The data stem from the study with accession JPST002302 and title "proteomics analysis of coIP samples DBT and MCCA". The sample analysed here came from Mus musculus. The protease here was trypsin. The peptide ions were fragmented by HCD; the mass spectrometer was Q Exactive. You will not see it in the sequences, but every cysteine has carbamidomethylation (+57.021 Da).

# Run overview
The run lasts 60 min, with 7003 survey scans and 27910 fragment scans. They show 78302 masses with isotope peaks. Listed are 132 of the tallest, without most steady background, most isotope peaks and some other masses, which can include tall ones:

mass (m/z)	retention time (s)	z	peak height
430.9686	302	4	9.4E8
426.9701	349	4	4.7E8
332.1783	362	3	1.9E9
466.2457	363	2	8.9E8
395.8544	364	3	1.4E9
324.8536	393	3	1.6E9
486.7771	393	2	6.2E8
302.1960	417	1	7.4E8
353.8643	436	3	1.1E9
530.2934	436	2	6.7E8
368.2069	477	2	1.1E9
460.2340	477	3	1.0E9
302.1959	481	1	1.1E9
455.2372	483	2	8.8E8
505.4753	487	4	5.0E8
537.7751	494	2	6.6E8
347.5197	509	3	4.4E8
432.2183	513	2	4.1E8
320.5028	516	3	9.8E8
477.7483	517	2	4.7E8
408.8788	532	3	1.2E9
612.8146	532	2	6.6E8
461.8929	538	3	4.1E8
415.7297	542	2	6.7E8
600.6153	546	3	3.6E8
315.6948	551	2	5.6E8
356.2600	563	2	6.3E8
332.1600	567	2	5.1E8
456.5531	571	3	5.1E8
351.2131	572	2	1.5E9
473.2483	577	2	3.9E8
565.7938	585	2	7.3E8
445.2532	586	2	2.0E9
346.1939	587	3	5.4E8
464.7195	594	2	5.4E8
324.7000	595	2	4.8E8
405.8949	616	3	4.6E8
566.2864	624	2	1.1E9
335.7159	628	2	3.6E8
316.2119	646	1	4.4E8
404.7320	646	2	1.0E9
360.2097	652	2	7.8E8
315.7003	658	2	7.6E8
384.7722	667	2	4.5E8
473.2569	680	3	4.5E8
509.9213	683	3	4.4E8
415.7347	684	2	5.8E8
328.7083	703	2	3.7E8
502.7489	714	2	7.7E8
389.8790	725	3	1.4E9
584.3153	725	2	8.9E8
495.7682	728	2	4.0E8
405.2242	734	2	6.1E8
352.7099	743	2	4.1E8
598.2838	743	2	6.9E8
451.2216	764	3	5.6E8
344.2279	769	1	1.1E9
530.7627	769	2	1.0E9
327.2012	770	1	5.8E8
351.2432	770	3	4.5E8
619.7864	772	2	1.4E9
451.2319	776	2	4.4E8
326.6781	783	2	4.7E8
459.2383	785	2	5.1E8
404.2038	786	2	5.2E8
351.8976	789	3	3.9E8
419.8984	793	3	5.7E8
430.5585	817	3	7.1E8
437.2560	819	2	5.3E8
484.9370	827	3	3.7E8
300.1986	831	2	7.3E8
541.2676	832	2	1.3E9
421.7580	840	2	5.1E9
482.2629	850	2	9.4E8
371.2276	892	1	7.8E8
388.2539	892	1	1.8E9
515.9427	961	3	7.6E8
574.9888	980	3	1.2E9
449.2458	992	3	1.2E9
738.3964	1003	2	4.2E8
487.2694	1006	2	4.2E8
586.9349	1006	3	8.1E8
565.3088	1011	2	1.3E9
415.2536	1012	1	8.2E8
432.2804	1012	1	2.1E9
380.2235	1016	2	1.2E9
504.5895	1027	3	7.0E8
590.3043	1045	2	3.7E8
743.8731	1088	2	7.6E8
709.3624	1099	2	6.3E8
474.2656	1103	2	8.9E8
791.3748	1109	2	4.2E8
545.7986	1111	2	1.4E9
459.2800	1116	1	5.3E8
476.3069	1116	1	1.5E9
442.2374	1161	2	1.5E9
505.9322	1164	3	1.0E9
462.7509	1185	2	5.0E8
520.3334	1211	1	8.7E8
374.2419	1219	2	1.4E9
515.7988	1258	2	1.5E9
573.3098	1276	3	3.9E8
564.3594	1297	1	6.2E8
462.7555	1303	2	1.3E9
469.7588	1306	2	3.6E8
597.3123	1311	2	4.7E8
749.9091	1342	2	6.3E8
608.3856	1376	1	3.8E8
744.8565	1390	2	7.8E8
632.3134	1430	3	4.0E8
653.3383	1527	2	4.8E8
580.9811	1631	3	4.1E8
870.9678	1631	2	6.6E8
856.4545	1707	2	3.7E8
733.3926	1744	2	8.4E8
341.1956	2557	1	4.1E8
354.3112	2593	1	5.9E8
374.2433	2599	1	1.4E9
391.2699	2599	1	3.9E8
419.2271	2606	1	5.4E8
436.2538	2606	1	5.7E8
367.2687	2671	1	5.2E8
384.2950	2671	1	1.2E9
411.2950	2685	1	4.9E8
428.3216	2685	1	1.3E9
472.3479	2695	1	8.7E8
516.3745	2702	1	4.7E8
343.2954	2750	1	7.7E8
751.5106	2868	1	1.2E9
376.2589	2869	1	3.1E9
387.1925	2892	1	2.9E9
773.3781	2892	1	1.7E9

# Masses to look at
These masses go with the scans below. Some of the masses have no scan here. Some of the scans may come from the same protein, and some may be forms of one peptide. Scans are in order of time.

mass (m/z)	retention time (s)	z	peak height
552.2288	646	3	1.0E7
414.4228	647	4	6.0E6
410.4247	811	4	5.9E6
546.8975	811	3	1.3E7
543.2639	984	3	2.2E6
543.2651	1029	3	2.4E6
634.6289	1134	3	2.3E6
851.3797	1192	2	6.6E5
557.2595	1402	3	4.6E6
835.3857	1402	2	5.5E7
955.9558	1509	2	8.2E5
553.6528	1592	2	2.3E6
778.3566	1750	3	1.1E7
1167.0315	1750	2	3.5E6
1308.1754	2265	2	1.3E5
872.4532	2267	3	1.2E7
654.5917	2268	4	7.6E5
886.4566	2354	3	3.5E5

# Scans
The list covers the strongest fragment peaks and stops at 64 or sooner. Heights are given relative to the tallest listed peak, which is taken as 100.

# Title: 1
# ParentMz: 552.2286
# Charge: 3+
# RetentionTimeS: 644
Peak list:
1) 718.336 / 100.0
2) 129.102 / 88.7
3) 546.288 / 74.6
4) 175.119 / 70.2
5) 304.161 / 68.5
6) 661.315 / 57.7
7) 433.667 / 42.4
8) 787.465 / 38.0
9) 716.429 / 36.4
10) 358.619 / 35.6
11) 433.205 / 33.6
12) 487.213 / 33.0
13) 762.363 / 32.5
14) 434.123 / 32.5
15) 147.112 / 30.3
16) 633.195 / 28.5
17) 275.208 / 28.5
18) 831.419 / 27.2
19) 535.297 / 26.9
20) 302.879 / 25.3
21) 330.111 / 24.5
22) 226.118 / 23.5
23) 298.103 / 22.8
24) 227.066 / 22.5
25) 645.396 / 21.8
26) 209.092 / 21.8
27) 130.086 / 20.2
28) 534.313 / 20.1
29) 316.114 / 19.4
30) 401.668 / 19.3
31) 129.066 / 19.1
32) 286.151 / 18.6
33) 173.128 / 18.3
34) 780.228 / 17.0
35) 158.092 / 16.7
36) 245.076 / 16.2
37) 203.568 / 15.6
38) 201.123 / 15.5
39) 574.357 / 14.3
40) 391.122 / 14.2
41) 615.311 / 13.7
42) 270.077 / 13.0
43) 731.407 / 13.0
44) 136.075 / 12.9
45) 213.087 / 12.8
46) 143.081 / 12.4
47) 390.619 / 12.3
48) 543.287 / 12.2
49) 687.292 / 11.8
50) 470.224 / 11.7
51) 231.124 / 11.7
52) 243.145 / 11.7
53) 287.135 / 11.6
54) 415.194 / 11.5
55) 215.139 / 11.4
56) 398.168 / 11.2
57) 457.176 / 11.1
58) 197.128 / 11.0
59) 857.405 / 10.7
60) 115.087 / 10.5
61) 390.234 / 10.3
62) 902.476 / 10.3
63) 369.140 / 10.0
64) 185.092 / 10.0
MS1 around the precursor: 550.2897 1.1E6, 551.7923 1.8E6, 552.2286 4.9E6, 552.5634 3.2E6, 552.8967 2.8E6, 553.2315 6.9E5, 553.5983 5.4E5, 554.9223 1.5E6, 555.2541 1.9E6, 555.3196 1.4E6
First choice: NKHEAM(ox)ITDLEER with an iron(III) ion in place of three protons (+52.911 Da) (unlocalised), very likely
From: Myosin-9 (Myh9, Q8VDD5)
Matched peaks: 546.288 y4, 175.119 y1, 304.161 y2, 661.315 y5, 433.205 y3, 762.363 y6, 633.195 b5, 226.118 b2-NH3, 286.151 y2-H2O, 780.228 b6, 158.092 y1-NH3, 390.619 b6^2, 243.145 b2, 287.135 y2-NH3, 415.194 y3-H2O

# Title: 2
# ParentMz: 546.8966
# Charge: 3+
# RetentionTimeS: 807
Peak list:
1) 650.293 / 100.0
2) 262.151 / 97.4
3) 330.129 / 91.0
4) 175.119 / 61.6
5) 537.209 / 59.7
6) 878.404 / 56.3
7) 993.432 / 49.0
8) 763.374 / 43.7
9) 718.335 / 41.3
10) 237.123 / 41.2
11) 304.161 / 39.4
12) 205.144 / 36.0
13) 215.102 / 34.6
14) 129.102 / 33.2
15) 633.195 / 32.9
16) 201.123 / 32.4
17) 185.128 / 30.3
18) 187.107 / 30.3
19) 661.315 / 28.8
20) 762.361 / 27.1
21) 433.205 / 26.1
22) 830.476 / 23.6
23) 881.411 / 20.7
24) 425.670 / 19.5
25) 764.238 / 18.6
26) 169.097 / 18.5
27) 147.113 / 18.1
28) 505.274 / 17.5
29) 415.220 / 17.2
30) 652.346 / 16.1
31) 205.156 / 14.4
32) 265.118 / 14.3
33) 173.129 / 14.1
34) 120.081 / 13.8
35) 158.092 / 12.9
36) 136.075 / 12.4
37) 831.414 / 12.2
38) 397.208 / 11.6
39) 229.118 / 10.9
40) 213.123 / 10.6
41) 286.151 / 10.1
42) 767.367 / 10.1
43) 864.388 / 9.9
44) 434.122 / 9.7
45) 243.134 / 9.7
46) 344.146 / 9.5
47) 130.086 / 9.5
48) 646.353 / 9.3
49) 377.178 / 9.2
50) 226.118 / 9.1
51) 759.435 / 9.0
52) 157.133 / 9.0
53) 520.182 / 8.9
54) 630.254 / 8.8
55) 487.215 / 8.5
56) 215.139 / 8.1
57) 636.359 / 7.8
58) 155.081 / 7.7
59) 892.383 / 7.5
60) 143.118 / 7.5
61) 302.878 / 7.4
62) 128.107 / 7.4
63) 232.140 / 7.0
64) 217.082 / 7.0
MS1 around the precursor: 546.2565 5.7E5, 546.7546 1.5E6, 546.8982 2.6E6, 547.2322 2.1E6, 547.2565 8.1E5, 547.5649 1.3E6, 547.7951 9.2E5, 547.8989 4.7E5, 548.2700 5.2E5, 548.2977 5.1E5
Against scan 1, the neutral mass is about 16.00 Da lighter. Recurring here: that scan's b5, y1, y2, y3, y5 and y6. Shifted by that mass: that scan's b6 to 764.238.
First choice: NKHEAMITDLEER and an iron(III) ion in place of three protons (+52.911 Da), position not fixed by the fragments, very likely
From: Myosin-9 (Myh9, Q8VDD5)
Matched peaks: 175.119 y1, 304.161 y2, 633.195 b5, 661.315 y5, 762.361 y6, 433.205 y3, 764.238 b6, 158.092 y1-NH3, 286.151 y2-H2O, 226.118 b2-NH3

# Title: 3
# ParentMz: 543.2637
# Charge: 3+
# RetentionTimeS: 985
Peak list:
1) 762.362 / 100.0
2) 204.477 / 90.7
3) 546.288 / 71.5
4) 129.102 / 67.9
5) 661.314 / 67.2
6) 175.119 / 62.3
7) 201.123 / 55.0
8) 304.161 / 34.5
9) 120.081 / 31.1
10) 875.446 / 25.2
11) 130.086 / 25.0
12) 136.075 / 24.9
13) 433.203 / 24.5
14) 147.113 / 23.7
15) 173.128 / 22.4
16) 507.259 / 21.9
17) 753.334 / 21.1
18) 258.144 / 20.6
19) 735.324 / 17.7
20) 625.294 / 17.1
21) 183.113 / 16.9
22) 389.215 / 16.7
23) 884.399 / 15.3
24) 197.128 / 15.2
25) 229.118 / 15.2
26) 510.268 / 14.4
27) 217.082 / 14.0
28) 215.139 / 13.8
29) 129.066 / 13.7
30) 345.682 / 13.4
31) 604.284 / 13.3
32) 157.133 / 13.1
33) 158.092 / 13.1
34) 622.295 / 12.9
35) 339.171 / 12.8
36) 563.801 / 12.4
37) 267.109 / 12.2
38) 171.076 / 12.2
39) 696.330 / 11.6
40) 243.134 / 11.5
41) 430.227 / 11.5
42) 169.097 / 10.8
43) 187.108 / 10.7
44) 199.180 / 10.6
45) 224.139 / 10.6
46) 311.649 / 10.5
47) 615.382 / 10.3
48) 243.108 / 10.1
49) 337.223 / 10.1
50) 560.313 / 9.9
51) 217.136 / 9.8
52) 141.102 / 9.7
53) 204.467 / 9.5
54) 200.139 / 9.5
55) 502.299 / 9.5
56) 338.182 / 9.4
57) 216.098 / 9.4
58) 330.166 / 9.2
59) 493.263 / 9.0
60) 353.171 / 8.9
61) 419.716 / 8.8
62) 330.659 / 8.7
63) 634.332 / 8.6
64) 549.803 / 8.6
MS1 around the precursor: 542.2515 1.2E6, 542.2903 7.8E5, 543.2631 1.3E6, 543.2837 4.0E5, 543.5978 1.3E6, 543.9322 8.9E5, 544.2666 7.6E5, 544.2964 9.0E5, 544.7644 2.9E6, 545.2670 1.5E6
Against scan 2, this peptide measures about 10.90 Da lighter. Shared peaks include scan 2's y1, y2, y3, y5 and y6. Moved by the same mass: that scan's b5 to 622.295, b6 to 753.334.
First choice: NK(ac)HEAMITDLEER, very likely or (ac)-NKHEAMITDLEER, long shot
These differ only in where the modification sits.
From: Myosin-9 (Myh9, Q8VDD5)
Matched peaks under the best match: 762.362 y6, 546.288 y4, 661.314 y5, 175.119 y1, 304.161 y2, 875.446 y7, 433.203 y3, 753.334 b6, 735.324 b6-H2O, 604.284 b5-H2O, 158.092 y1-NH3, 622.295 b5, 311.649 b5^2, 330.166 int. ITD

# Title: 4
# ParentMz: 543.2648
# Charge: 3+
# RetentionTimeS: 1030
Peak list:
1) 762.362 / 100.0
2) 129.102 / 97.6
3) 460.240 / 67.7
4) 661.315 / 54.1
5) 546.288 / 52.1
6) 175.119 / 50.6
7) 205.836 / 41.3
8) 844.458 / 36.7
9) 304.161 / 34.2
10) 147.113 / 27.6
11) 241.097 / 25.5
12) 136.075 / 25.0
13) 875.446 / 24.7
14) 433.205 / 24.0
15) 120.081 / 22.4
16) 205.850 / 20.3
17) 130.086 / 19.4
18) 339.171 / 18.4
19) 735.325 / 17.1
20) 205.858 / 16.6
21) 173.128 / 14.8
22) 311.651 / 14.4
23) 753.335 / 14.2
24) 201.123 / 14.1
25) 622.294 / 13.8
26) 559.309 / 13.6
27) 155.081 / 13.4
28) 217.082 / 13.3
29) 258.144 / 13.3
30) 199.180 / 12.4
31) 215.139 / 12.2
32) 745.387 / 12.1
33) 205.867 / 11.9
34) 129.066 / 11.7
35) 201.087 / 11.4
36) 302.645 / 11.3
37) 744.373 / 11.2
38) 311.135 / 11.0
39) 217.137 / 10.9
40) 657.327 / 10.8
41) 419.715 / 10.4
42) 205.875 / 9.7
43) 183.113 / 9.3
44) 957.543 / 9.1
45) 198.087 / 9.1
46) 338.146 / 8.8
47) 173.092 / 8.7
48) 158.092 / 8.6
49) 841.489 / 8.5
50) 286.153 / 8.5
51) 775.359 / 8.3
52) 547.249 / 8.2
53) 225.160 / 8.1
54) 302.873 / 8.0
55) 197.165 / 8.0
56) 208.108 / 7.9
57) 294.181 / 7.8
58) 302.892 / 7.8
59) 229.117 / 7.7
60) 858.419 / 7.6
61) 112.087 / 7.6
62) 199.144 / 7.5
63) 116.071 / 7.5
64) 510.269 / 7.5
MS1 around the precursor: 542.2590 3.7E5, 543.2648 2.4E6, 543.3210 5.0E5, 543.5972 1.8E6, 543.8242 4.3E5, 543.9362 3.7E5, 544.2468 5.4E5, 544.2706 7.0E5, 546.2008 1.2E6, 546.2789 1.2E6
The same precursor as scan 3. The peaks in common include that scan's b6, y1, y2, y3, y4, y5, y6 and y7.
First choice: NK(ac)HEAMITDLEER, very likely or (ac)-NKHEAMITDLEER, long shot
These differ only in where the modification sits.
From: Myosin-9 (Myh9, Q8VDD5)
Matched peaks under the best match: 762.362 y6, 661.315 y5, 546.288 y4, 175.119 y1, 304.161 y2, 875.446 y7, 433.205 y3, 735.325 b6-H2O, 311.651 b5^2, 753.335 b6, 622.294 b5, 302.645 b5-H2O^2, 338.146 int. HEA, 158.092 y1-NH3, 286.153 y2-H2O, 858.419 y7-NH3, 112.087 immonium R-NH3
Apparently also in the isolation window: KLVWVPSEK/2 at m/z 543.32, with 147.113 y1, 460.240 y4, 559.309 y5, 745.387 y6, 844.458 y7, 957.543 y8

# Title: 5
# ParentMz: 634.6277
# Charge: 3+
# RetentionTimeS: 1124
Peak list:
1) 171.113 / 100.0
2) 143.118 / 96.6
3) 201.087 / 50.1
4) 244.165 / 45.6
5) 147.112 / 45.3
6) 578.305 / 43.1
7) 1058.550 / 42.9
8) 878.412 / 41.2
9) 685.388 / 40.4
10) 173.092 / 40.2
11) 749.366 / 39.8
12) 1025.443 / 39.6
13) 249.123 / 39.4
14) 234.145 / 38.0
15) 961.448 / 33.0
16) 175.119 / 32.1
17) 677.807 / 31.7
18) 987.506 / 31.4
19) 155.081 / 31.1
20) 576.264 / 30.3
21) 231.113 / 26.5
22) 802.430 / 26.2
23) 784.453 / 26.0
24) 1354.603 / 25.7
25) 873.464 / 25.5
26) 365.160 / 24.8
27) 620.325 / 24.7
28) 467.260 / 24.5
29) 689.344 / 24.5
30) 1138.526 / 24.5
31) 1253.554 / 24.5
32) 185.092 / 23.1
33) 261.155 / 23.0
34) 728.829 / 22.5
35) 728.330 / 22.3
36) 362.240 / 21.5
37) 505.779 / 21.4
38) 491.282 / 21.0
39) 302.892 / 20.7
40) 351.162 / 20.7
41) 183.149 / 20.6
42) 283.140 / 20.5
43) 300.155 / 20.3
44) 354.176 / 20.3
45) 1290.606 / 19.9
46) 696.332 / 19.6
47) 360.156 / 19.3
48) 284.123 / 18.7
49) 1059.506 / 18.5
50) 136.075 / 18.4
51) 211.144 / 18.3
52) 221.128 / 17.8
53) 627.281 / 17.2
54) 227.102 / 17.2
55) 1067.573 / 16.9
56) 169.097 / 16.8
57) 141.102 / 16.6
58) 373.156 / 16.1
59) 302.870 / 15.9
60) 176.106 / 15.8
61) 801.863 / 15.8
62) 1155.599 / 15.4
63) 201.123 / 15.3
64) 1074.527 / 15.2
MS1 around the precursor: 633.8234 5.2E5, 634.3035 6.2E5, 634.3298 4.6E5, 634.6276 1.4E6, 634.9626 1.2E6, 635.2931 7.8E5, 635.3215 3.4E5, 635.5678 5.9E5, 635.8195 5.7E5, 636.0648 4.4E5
First choice: VAEFTTN(deam)LM(ox)EEEEKSK, near certain
From: Myosin-9 (Myh9, Q8VDD5)
Matched peaks: 171.113 b2, 143.118 a2, 147.112 y1, 878.412 y7, 749.366 y6, 1025.443 y8, 234.145 y2, 961.448 y8-CH4SO, 677.807 y11^2, 1354.603 y11, 620.325 y5, 1138.526 y9, 1253.554 y10, 728.829 y12^2 M+1, 728.330 y12^2, 362.240 y3, 491.282 y4, 300.155 b3, 1290.606 y11-CH4SO, 696.332 y12-CH4SO^2, 627.281 y10^2, 801.863 y13^2, 1074.527 y9-CH4SO

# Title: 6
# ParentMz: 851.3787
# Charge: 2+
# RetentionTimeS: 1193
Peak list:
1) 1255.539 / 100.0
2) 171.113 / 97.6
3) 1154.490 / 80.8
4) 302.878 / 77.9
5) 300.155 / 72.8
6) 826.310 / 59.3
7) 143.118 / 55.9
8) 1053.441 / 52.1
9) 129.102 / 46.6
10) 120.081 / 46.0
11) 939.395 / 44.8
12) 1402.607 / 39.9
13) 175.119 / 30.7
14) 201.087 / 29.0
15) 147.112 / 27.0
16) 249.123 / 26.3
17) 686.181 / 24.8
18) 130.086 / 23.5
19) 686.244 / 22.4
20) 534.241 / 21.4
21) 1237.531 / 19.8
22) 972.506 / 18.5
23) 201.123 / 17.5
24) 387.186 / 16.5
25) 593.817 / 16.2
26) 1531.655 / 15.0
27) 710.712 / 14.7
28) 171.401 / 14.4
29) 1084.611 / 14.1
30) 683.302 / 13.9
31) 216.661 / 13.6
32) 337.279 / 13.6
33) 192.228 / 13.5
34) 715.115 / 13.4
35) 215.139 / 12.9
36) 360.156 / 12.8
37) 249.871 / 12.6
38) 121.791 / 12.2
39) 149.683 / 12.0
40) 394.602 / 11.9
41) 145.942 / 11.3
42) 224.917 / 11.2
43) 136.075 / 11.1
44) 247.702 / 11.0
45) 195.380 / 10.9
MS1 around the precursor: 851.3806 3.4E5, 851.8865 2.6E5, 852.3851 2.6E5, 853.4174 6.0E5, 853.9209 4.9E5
Against scan 5, this peptide measures about 200.12 Da lighter. Recurring here: scan 5's b2, b3 and y1. Moved by the same mass: that scan's y10 to 1053.441 (y8 here), y11 to 1154.490 (y9 here).
First choice: VAEFTTNLM(diox)EEEEK, very likely
From: Myosin-9 (Myh9, Q8VDD5)
Matched peaks: 1255.539 y10, 171.113 b2, 1154.490 y9, 300.155 b3, 826.310 y6, 143.118 a2, 1053.441 y8, 129.102 y1-H2O, 120.081 immonium F, 939.395 y7, 1402.607 y11, 201.087 int. AE, 147.112 y1, 249.123 int. FT, 130.086 y1-NH3, 534.241 y4, 1237.531 y10-H2O, 387.186 y3-H2O, 1531.655 y12

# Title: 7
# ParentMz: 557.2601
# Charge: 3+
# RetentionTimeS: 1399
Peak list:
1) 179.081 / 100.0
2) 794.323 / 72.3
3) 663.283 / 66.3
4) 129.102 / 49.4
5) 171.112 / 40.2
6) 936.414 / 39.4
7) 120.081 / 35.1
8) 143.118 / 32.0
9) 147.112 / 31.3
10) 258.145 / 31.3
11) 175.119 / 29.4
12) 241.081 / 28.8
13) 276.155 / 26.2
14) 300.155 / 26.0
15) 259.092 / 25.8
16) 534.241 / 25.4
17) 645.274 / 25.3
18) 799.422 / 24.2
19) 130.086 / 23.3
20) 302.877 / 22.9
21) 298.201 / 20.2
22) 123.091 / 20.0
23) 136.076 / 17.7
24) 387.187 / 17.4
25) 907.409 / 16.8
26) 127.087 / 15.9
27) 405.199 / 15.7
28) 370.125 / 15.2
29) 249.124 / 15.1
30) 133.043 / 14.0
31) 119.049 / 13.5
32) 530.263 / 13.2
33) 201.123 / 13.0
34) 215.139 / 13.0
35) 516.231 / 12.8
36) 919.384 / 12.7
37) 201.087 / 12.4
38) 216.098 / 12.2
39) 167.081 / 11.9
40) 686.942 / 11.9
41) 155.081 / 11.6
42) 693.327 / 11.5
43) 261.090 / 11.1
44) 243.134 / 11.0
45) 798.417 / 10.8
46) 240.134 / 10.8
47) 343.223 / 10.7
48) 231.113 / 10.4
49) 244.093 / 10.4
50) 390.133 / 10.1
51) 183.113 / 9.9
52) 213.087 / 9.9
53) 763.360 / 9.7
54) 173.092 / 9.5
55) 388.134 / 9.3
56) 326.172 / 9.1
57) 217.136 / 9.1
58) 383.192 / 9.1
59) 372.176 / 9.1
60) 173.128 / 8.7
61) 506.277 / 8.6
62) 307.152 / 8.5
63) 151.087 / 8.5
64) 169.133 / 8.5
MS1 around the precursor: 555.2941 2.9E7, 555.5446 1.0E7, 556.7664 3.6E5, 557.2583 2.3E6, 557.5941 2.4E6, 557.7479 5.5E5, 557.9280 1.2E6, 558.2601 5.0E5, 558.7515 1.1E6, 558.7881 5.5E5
Relative to scan 6, this peptide measures about 31.98 Da lighter. The peaks in common include scan 6's b2, b3, y1 and y4. Shifted by that mass: scan 6's y6 to 794.323, y7 to 907.409.
First choice: VAEFTTNLMEEEEK, near certain
From: Myosin-9 (Myh9, Q8VDD5)
Matched peaks: 794.323 y6, 663.283 y5, 129.102 y1-H2O, 171.112 b2, 120.081 immonium F, 143.118 a2, 147.112 y1, 258.145 y2-H2O, 241.081 int. EE-H2O, 276.155 y2, 300.155 b3, 259.092 int. EE, 534.241 y4, 645.274 y5-H2O, 130.086 y1-NH3, 387.187 y3-H2O, 907.409 y7, 405.199 y3, 370.125 int. EEE-H2O, 249.124 int. FT, 530.263 b5-H2O, 516.231 y4-H2O, 201.087 int. AE, 216.098 int. TN, 261.090 int. ME, 231.113 int. FT-H2O, 390.133 int. MEE, 763.360 b7, 173.092 int. AE-CO, 388.134 int. EEE

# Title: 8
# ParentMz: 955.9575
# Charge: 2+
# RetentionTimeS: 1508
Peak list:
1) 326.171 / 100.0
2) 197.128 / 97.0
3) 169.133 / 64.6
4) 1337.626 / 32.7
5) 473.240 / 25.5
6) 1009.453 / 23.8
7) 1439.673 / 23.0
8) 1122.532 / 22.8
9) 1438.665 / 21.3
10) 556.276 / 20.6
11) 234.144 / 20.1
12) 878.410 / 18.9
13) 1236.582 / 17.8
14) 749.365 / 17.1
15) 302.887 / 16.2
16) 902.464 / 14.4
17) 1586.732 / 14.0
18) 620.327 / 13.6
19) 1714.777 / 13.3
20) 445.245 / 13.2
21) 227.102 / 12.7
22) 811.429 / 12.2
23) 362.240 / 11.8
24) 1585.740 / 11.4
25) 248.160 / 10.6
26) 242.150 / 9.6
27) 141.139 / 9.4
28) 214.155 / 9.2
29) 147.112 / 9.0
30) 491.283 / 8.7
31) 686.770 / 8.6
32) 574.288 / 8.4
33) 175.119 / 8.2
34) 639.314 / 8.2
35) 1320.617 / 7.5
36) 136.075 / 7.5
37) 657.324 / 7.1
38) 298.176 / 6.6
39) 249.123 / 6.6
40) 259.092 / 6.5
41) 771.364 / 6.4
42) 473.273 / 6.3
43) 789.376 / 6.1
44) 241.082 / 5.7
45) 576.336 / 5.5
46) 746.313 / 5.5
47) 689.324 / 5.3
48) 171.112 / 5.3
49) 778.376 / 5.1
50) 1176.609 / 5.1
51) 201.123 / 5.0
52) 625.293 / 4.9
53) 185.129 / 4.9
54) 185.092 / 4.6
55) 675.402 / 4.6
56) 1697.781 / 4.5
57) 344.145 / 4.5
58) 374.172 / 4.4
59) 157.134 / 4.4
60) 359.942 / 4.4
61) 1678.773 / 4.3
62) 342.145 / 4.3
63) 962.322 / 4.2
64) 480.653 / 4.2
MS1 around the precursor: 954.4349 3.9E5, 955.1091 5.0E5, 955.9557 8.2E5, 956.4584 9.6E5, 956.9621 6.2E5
Against scan 5, the neutral mass is about 9.04 Da heavier. Recurring here: scan 5's y1, y2, y3, y4, y5, y6 and y7.
First choice: (+26)-VAEFTTNLMEEEEKSK, very likely
From: Myosin-9 (Myh9, Q8VDD5)
Matched peaks: 326.171 b3, 197.128 b2, 169.133 a2, 1337.626 y11, 473.240 b4, 1009.453 y8, 1439.673 y12 M+1, 1122.532 y9, 1438.665 y12, 556.276 b5-H2O, 234.144 y2, 878.410 y7, 1236.582 y10, 749.365 y6, 902.464 b8, 1586.732 y13 M+1, 620.327 y5, 1714.777 y14, 445.245 a4, 362.240 y3, 1585.740 y13, 147.112 y1, 491.283 y4, 574.288 b5, 1320.617 y11-NH3, 657.324 b6-H2O, 298.176 a3, 249.123 int. FT, 259.092 int. EE, 771.364 b7-H2O, 473.273 y4-H2O, 789.376 b7, 241.082 int. EE-H2O, 1697.781 y14-NH3, 374.172 int. LME

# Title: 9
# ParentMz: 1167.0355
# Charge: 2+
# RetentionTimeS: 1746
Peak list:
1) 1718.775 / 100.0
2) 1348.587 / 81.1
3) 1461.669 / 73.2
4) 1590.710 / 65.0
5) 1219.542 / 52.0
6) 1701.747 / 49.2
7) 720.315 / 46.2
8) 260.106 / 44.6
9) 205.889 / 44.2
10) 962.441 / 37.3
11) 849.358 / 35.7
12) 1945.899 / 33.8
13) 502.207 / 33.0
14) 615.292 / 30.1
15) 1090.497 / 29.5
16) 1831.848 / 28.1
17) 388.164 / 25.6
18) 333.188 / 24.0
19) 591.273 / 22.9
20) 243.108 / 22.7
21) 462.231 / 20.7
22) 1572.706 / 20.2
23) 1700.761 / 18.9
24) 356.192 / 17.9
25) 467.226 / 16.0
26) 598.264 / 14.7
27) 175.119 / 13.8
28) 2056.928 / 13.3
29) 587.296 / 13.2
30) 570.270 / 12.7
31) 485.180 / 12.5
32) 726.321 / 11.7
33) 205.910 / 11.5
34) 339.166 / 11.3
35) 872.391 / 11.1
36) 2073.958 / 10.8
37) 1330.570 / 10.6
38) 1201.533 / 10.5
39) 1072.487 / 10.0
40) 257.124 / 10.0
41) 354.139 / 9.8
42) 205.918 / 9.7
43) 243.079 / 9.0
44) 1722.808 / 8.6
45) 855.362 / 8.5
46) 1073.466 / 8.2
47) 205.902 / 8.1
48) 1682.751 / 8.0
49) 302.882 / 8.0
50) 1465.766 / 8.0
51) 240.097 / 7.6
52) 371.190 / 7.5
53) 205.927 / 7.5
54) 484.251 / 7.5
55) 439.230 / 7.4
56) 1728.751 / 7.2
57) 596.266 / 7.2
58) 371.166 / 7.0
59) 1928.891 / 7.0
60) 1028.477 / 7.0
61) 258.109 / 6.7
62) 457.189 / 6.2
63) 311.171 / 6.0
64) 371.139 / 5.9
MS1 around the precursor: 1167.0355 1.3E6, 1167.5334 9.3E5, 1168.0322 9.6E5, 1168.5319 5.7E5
First choice: MQQNIQELEEQLEEEESAR, near certain
From: Myosin-9 (Myh9, Q8VDD5)
Matched peaks: 1718.775 y14, 1348.587 y11, 1461.669 y12, 1590.710 y13, 1219.542 y10, 1701.747 y14-NH3, 720.315 y6, 260.106 b2, 962.441 y8, 849.358 y7, 1945.899 y16, 502.207 b4, 615.292 b5, 1090.497 y9, 1831.848 y15, 388.164 b3, 333.188 y3, 591.273 y5, 243.108 int. QN, 462.231 y4, 1572.706 y13-H2O, 1700.761 y14-H2O, 356.192 int. QNI, 598.264 b5-NH3, 175.119 y1, 2056.928 y17-NH3, 587.296 a5, 485.180 b4-NH3, 726.321 b6-NH3, 872.391 b7, 2073.958 y17, 1330.570 y11-H2O, 1201.533 y10-H2O, 1072.487 y9-H2O, 257.124 int. QQ, 243.079 b2-NH3, 855.362 b7-NH3, 1073.466 y9-NH3, 240.097 int. QE-H2O, 371.190 int. IQE, 484.251 int. QQNI, 371.166 int. QQN, 1028.477 y17-H2O^2, 258.109 int. QE, 371.139 b3-NH3

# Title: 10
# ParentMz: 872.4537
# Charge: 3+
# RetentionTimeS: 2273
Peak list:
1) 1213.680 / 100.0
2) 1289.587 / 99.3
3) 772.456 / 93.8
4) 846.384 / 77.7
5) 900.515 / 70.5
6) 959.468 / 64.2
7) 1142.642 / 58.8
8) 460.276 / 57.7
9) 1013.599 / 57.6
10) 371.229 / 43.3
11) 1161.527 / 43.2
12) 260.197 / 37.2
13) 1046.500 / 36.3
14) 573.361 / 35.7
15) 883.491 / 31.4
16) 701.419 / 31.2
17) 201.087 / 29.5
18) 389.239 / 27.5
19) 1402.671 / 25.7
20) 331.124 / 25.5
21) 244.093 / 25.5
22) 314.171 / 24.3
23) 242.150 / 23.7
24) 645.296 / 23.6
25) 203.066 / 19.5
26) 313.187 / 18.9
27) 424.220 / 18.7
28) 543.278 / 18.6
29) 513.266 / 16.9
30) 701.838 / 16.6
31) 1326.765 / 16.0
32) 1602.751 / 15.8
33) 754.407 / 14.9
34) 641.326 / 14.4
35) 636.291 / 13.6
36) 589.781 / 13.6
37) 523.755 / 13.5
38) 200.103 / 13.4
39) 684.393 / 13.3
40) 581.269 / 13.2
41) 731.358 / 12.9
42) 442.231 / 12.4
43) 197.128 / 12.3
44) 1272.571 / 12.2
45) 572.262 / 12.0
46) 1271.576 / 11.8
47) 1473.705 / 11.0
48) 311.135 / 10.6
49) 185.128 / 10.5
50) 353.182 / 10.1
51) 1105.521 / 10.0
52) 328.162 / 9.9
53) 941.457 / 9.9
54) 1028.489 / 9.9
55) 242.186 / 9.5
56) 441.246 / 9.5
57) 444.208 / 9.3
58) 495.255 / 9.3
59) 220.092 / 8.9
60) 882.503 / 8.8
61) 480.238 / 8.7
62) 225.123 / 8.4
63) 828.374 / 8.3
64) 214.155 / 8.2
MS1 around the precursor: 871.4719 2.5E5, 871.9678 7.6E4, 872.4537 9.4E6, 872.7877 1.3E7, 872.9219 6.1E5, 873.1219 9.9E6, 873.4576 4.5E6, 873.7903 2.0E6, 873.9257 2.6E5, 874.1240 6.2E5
First choice: KLEGDSTDLSDQIAELQAQIAELK, near certain
From: Myosin-9 (Myh9, Q8VDD5)
Matched peaks: 1213.680 y11, 1289.587 b12, 772.456 y7, 846.384 b8, 900.515 y8, 959.468 b9, 1142.642 y10, 460.276 y4, 1013.599 y9, 371.229 b3, 1161.527 b11, 260.197 y2, 1046.500 b10, 573.361 y5, 883.491 y8-NH3, 701.419 y6, 201.087 int. AE, 389.239 y3, 1402.671 b13, 331.124 int. SDQ, 244.093 int. DQ, 314.171 int. IAE, 242.150 int. QI, 645.296 b12^2, 203.066 int. DS, 313.187 int. QIA, 543.278 b5, 701.838 b13^2, 1326.765 y12, 1602.751 b15, 636.291 b12-H2O^2, 523.755 b10^2, 200.103 int. QA, 684.393 y6-NH3, 581.269 b11^2, 731.358 b7, 442.231 int. QIAE, 1272.571 b12-H2O M+1, 572.262 b11-H2O^2, 1271.576 b12-H2O, 1473.705 b14, 185.128 int. IA, 328.162 int. QAQ, 941.457 b9-H2O, 1028.489 b10-H2O, 242.186 b2, 441.246 int. LQAQ, 444.208 int. LSDQ, 882.503 y8-H2O, 480.238 b9^2, 828.374 b8-H2O, 214.155 int. QI-CO

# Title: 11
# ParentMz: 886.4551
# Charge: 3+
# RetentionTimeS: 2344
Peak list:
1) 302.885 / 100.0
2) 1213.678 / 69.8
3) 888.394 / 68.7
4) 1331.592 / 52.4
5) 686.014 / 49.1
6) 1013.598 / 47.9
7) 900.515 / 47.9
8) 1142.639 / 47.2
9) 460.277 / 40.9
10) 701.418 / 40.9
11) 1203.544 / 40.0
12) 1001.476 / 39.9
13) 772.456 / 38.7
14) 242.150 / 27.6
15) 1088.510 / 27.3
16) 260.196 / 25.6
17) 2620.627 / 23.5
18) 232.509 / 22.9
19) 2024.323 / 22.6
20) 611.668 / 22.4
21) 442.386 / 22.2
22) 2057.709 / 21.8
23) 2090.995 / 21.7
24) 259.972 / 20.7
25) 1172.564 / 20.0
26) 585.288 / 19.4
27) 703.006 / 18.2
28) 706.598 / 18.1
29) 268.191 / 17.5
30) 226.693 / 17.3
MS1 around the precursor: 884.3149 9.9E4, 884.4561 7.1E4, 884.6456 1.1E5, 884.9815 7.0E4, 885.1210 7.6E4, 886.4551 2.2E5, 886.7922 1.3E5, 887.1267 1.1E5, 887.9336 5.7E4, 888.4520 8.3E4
Against scan 10, this peptide measures about 42.00 Da heavier. Shared peaks include scan 10's y2, y4, y6, y7, y8, y9, y10 and y11. Moved by the same mass: that scan's b5 to 585.288, b8 to 888.394, b9 to 1001.476, b10 to 1088.510, b11 to 1203.544.
First choice: (ac)-KLEGDSTDLSDQIAELQAQIAELK, near certain
From: Myosin-9 (Myh9, Q8VDD5)
Matched peaks: 1213.678 y11, 888.394 b8, 1331.592 b12, 1013.598 y9, 900.515 y8, 1142.639 y10, 460.277 y4, 701.418 y6, 1203.544 b11, 1001.476 b9, 772.456 y7, 242.150 int. QI, 1088.510 b10, 260.196 y2, 585.288 b5

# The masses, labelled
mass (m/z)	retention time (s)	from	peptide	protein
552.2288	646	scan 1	NKHEAM(ox)ITDLEER, carrying an iron(III) ion in place of three protons (+52.911 Da) at an undetermined site	Myh9
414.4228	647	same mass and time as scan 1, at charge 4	NKHEAM(ox)ITDLEER plus an iron(III) ion in place of three protons (+52.911 Da), site not determined	Myh9
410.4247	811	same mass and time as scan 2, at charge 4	NKHEAMITDLEER and an iron(III) ion in place of three protons (+52.911 Da), position not fixed by the fragments	Myh9
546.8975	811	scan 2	NKHEAMITDLEER plus an iron(III) ion in place of three protons (+52.911 Da), site not determined	Myh9
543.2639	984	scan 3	NK(ac)HEAMITDLEER (site uncertain)	Myh9
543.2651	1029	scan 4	NK(ac)HEAMITDLEER (site uncertain)	Myh9
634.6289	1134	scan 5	VAEFTTN(deam)LM(ox)EEEEKSK	Myh9
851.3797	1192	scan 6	VAEFTTNLM(diox)EEEEK	Myh9
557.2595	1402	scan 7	VAEFTTNLMEEEEK	Myh9
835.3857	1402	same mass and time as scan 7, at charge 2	VAEFTTNLMEEEEK	Myh9
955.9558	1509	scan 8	(+26)-VAEFTTNLMEEEEKSK	Myh9
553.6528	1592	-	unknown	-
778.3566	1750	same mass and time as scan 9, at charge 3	MQQNIQELEEQLEEEESAR	Myh9
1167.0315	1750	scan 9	MQQNIQELEEQLEEEESAR	Myh9
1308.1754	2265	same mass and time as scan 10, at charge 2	KLEGDSTDLSDQIAELQAQIAELK	Myh9
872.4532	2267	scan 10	KLEGDSTDLSDQIAELQAQIAELK	Myh9
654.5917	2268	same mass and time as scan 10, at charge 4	KLEGDSTDLSDQIAELQAQIAELK	Myh9
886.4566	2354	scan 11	(ac)-KLEGDSTDLSDQIAELQAQIAELK	Myh9

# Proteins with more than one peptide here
- Scans 1, 2, 3, 4, 5, 6, 7, 8, 9, 10 and 11: 5 peptides of Myosin-9 (Myh9, Q8VDD5). These scans cover residues 941-959, 1001-1016, 1023-1035 and 1052-1075 of its 1960 residues.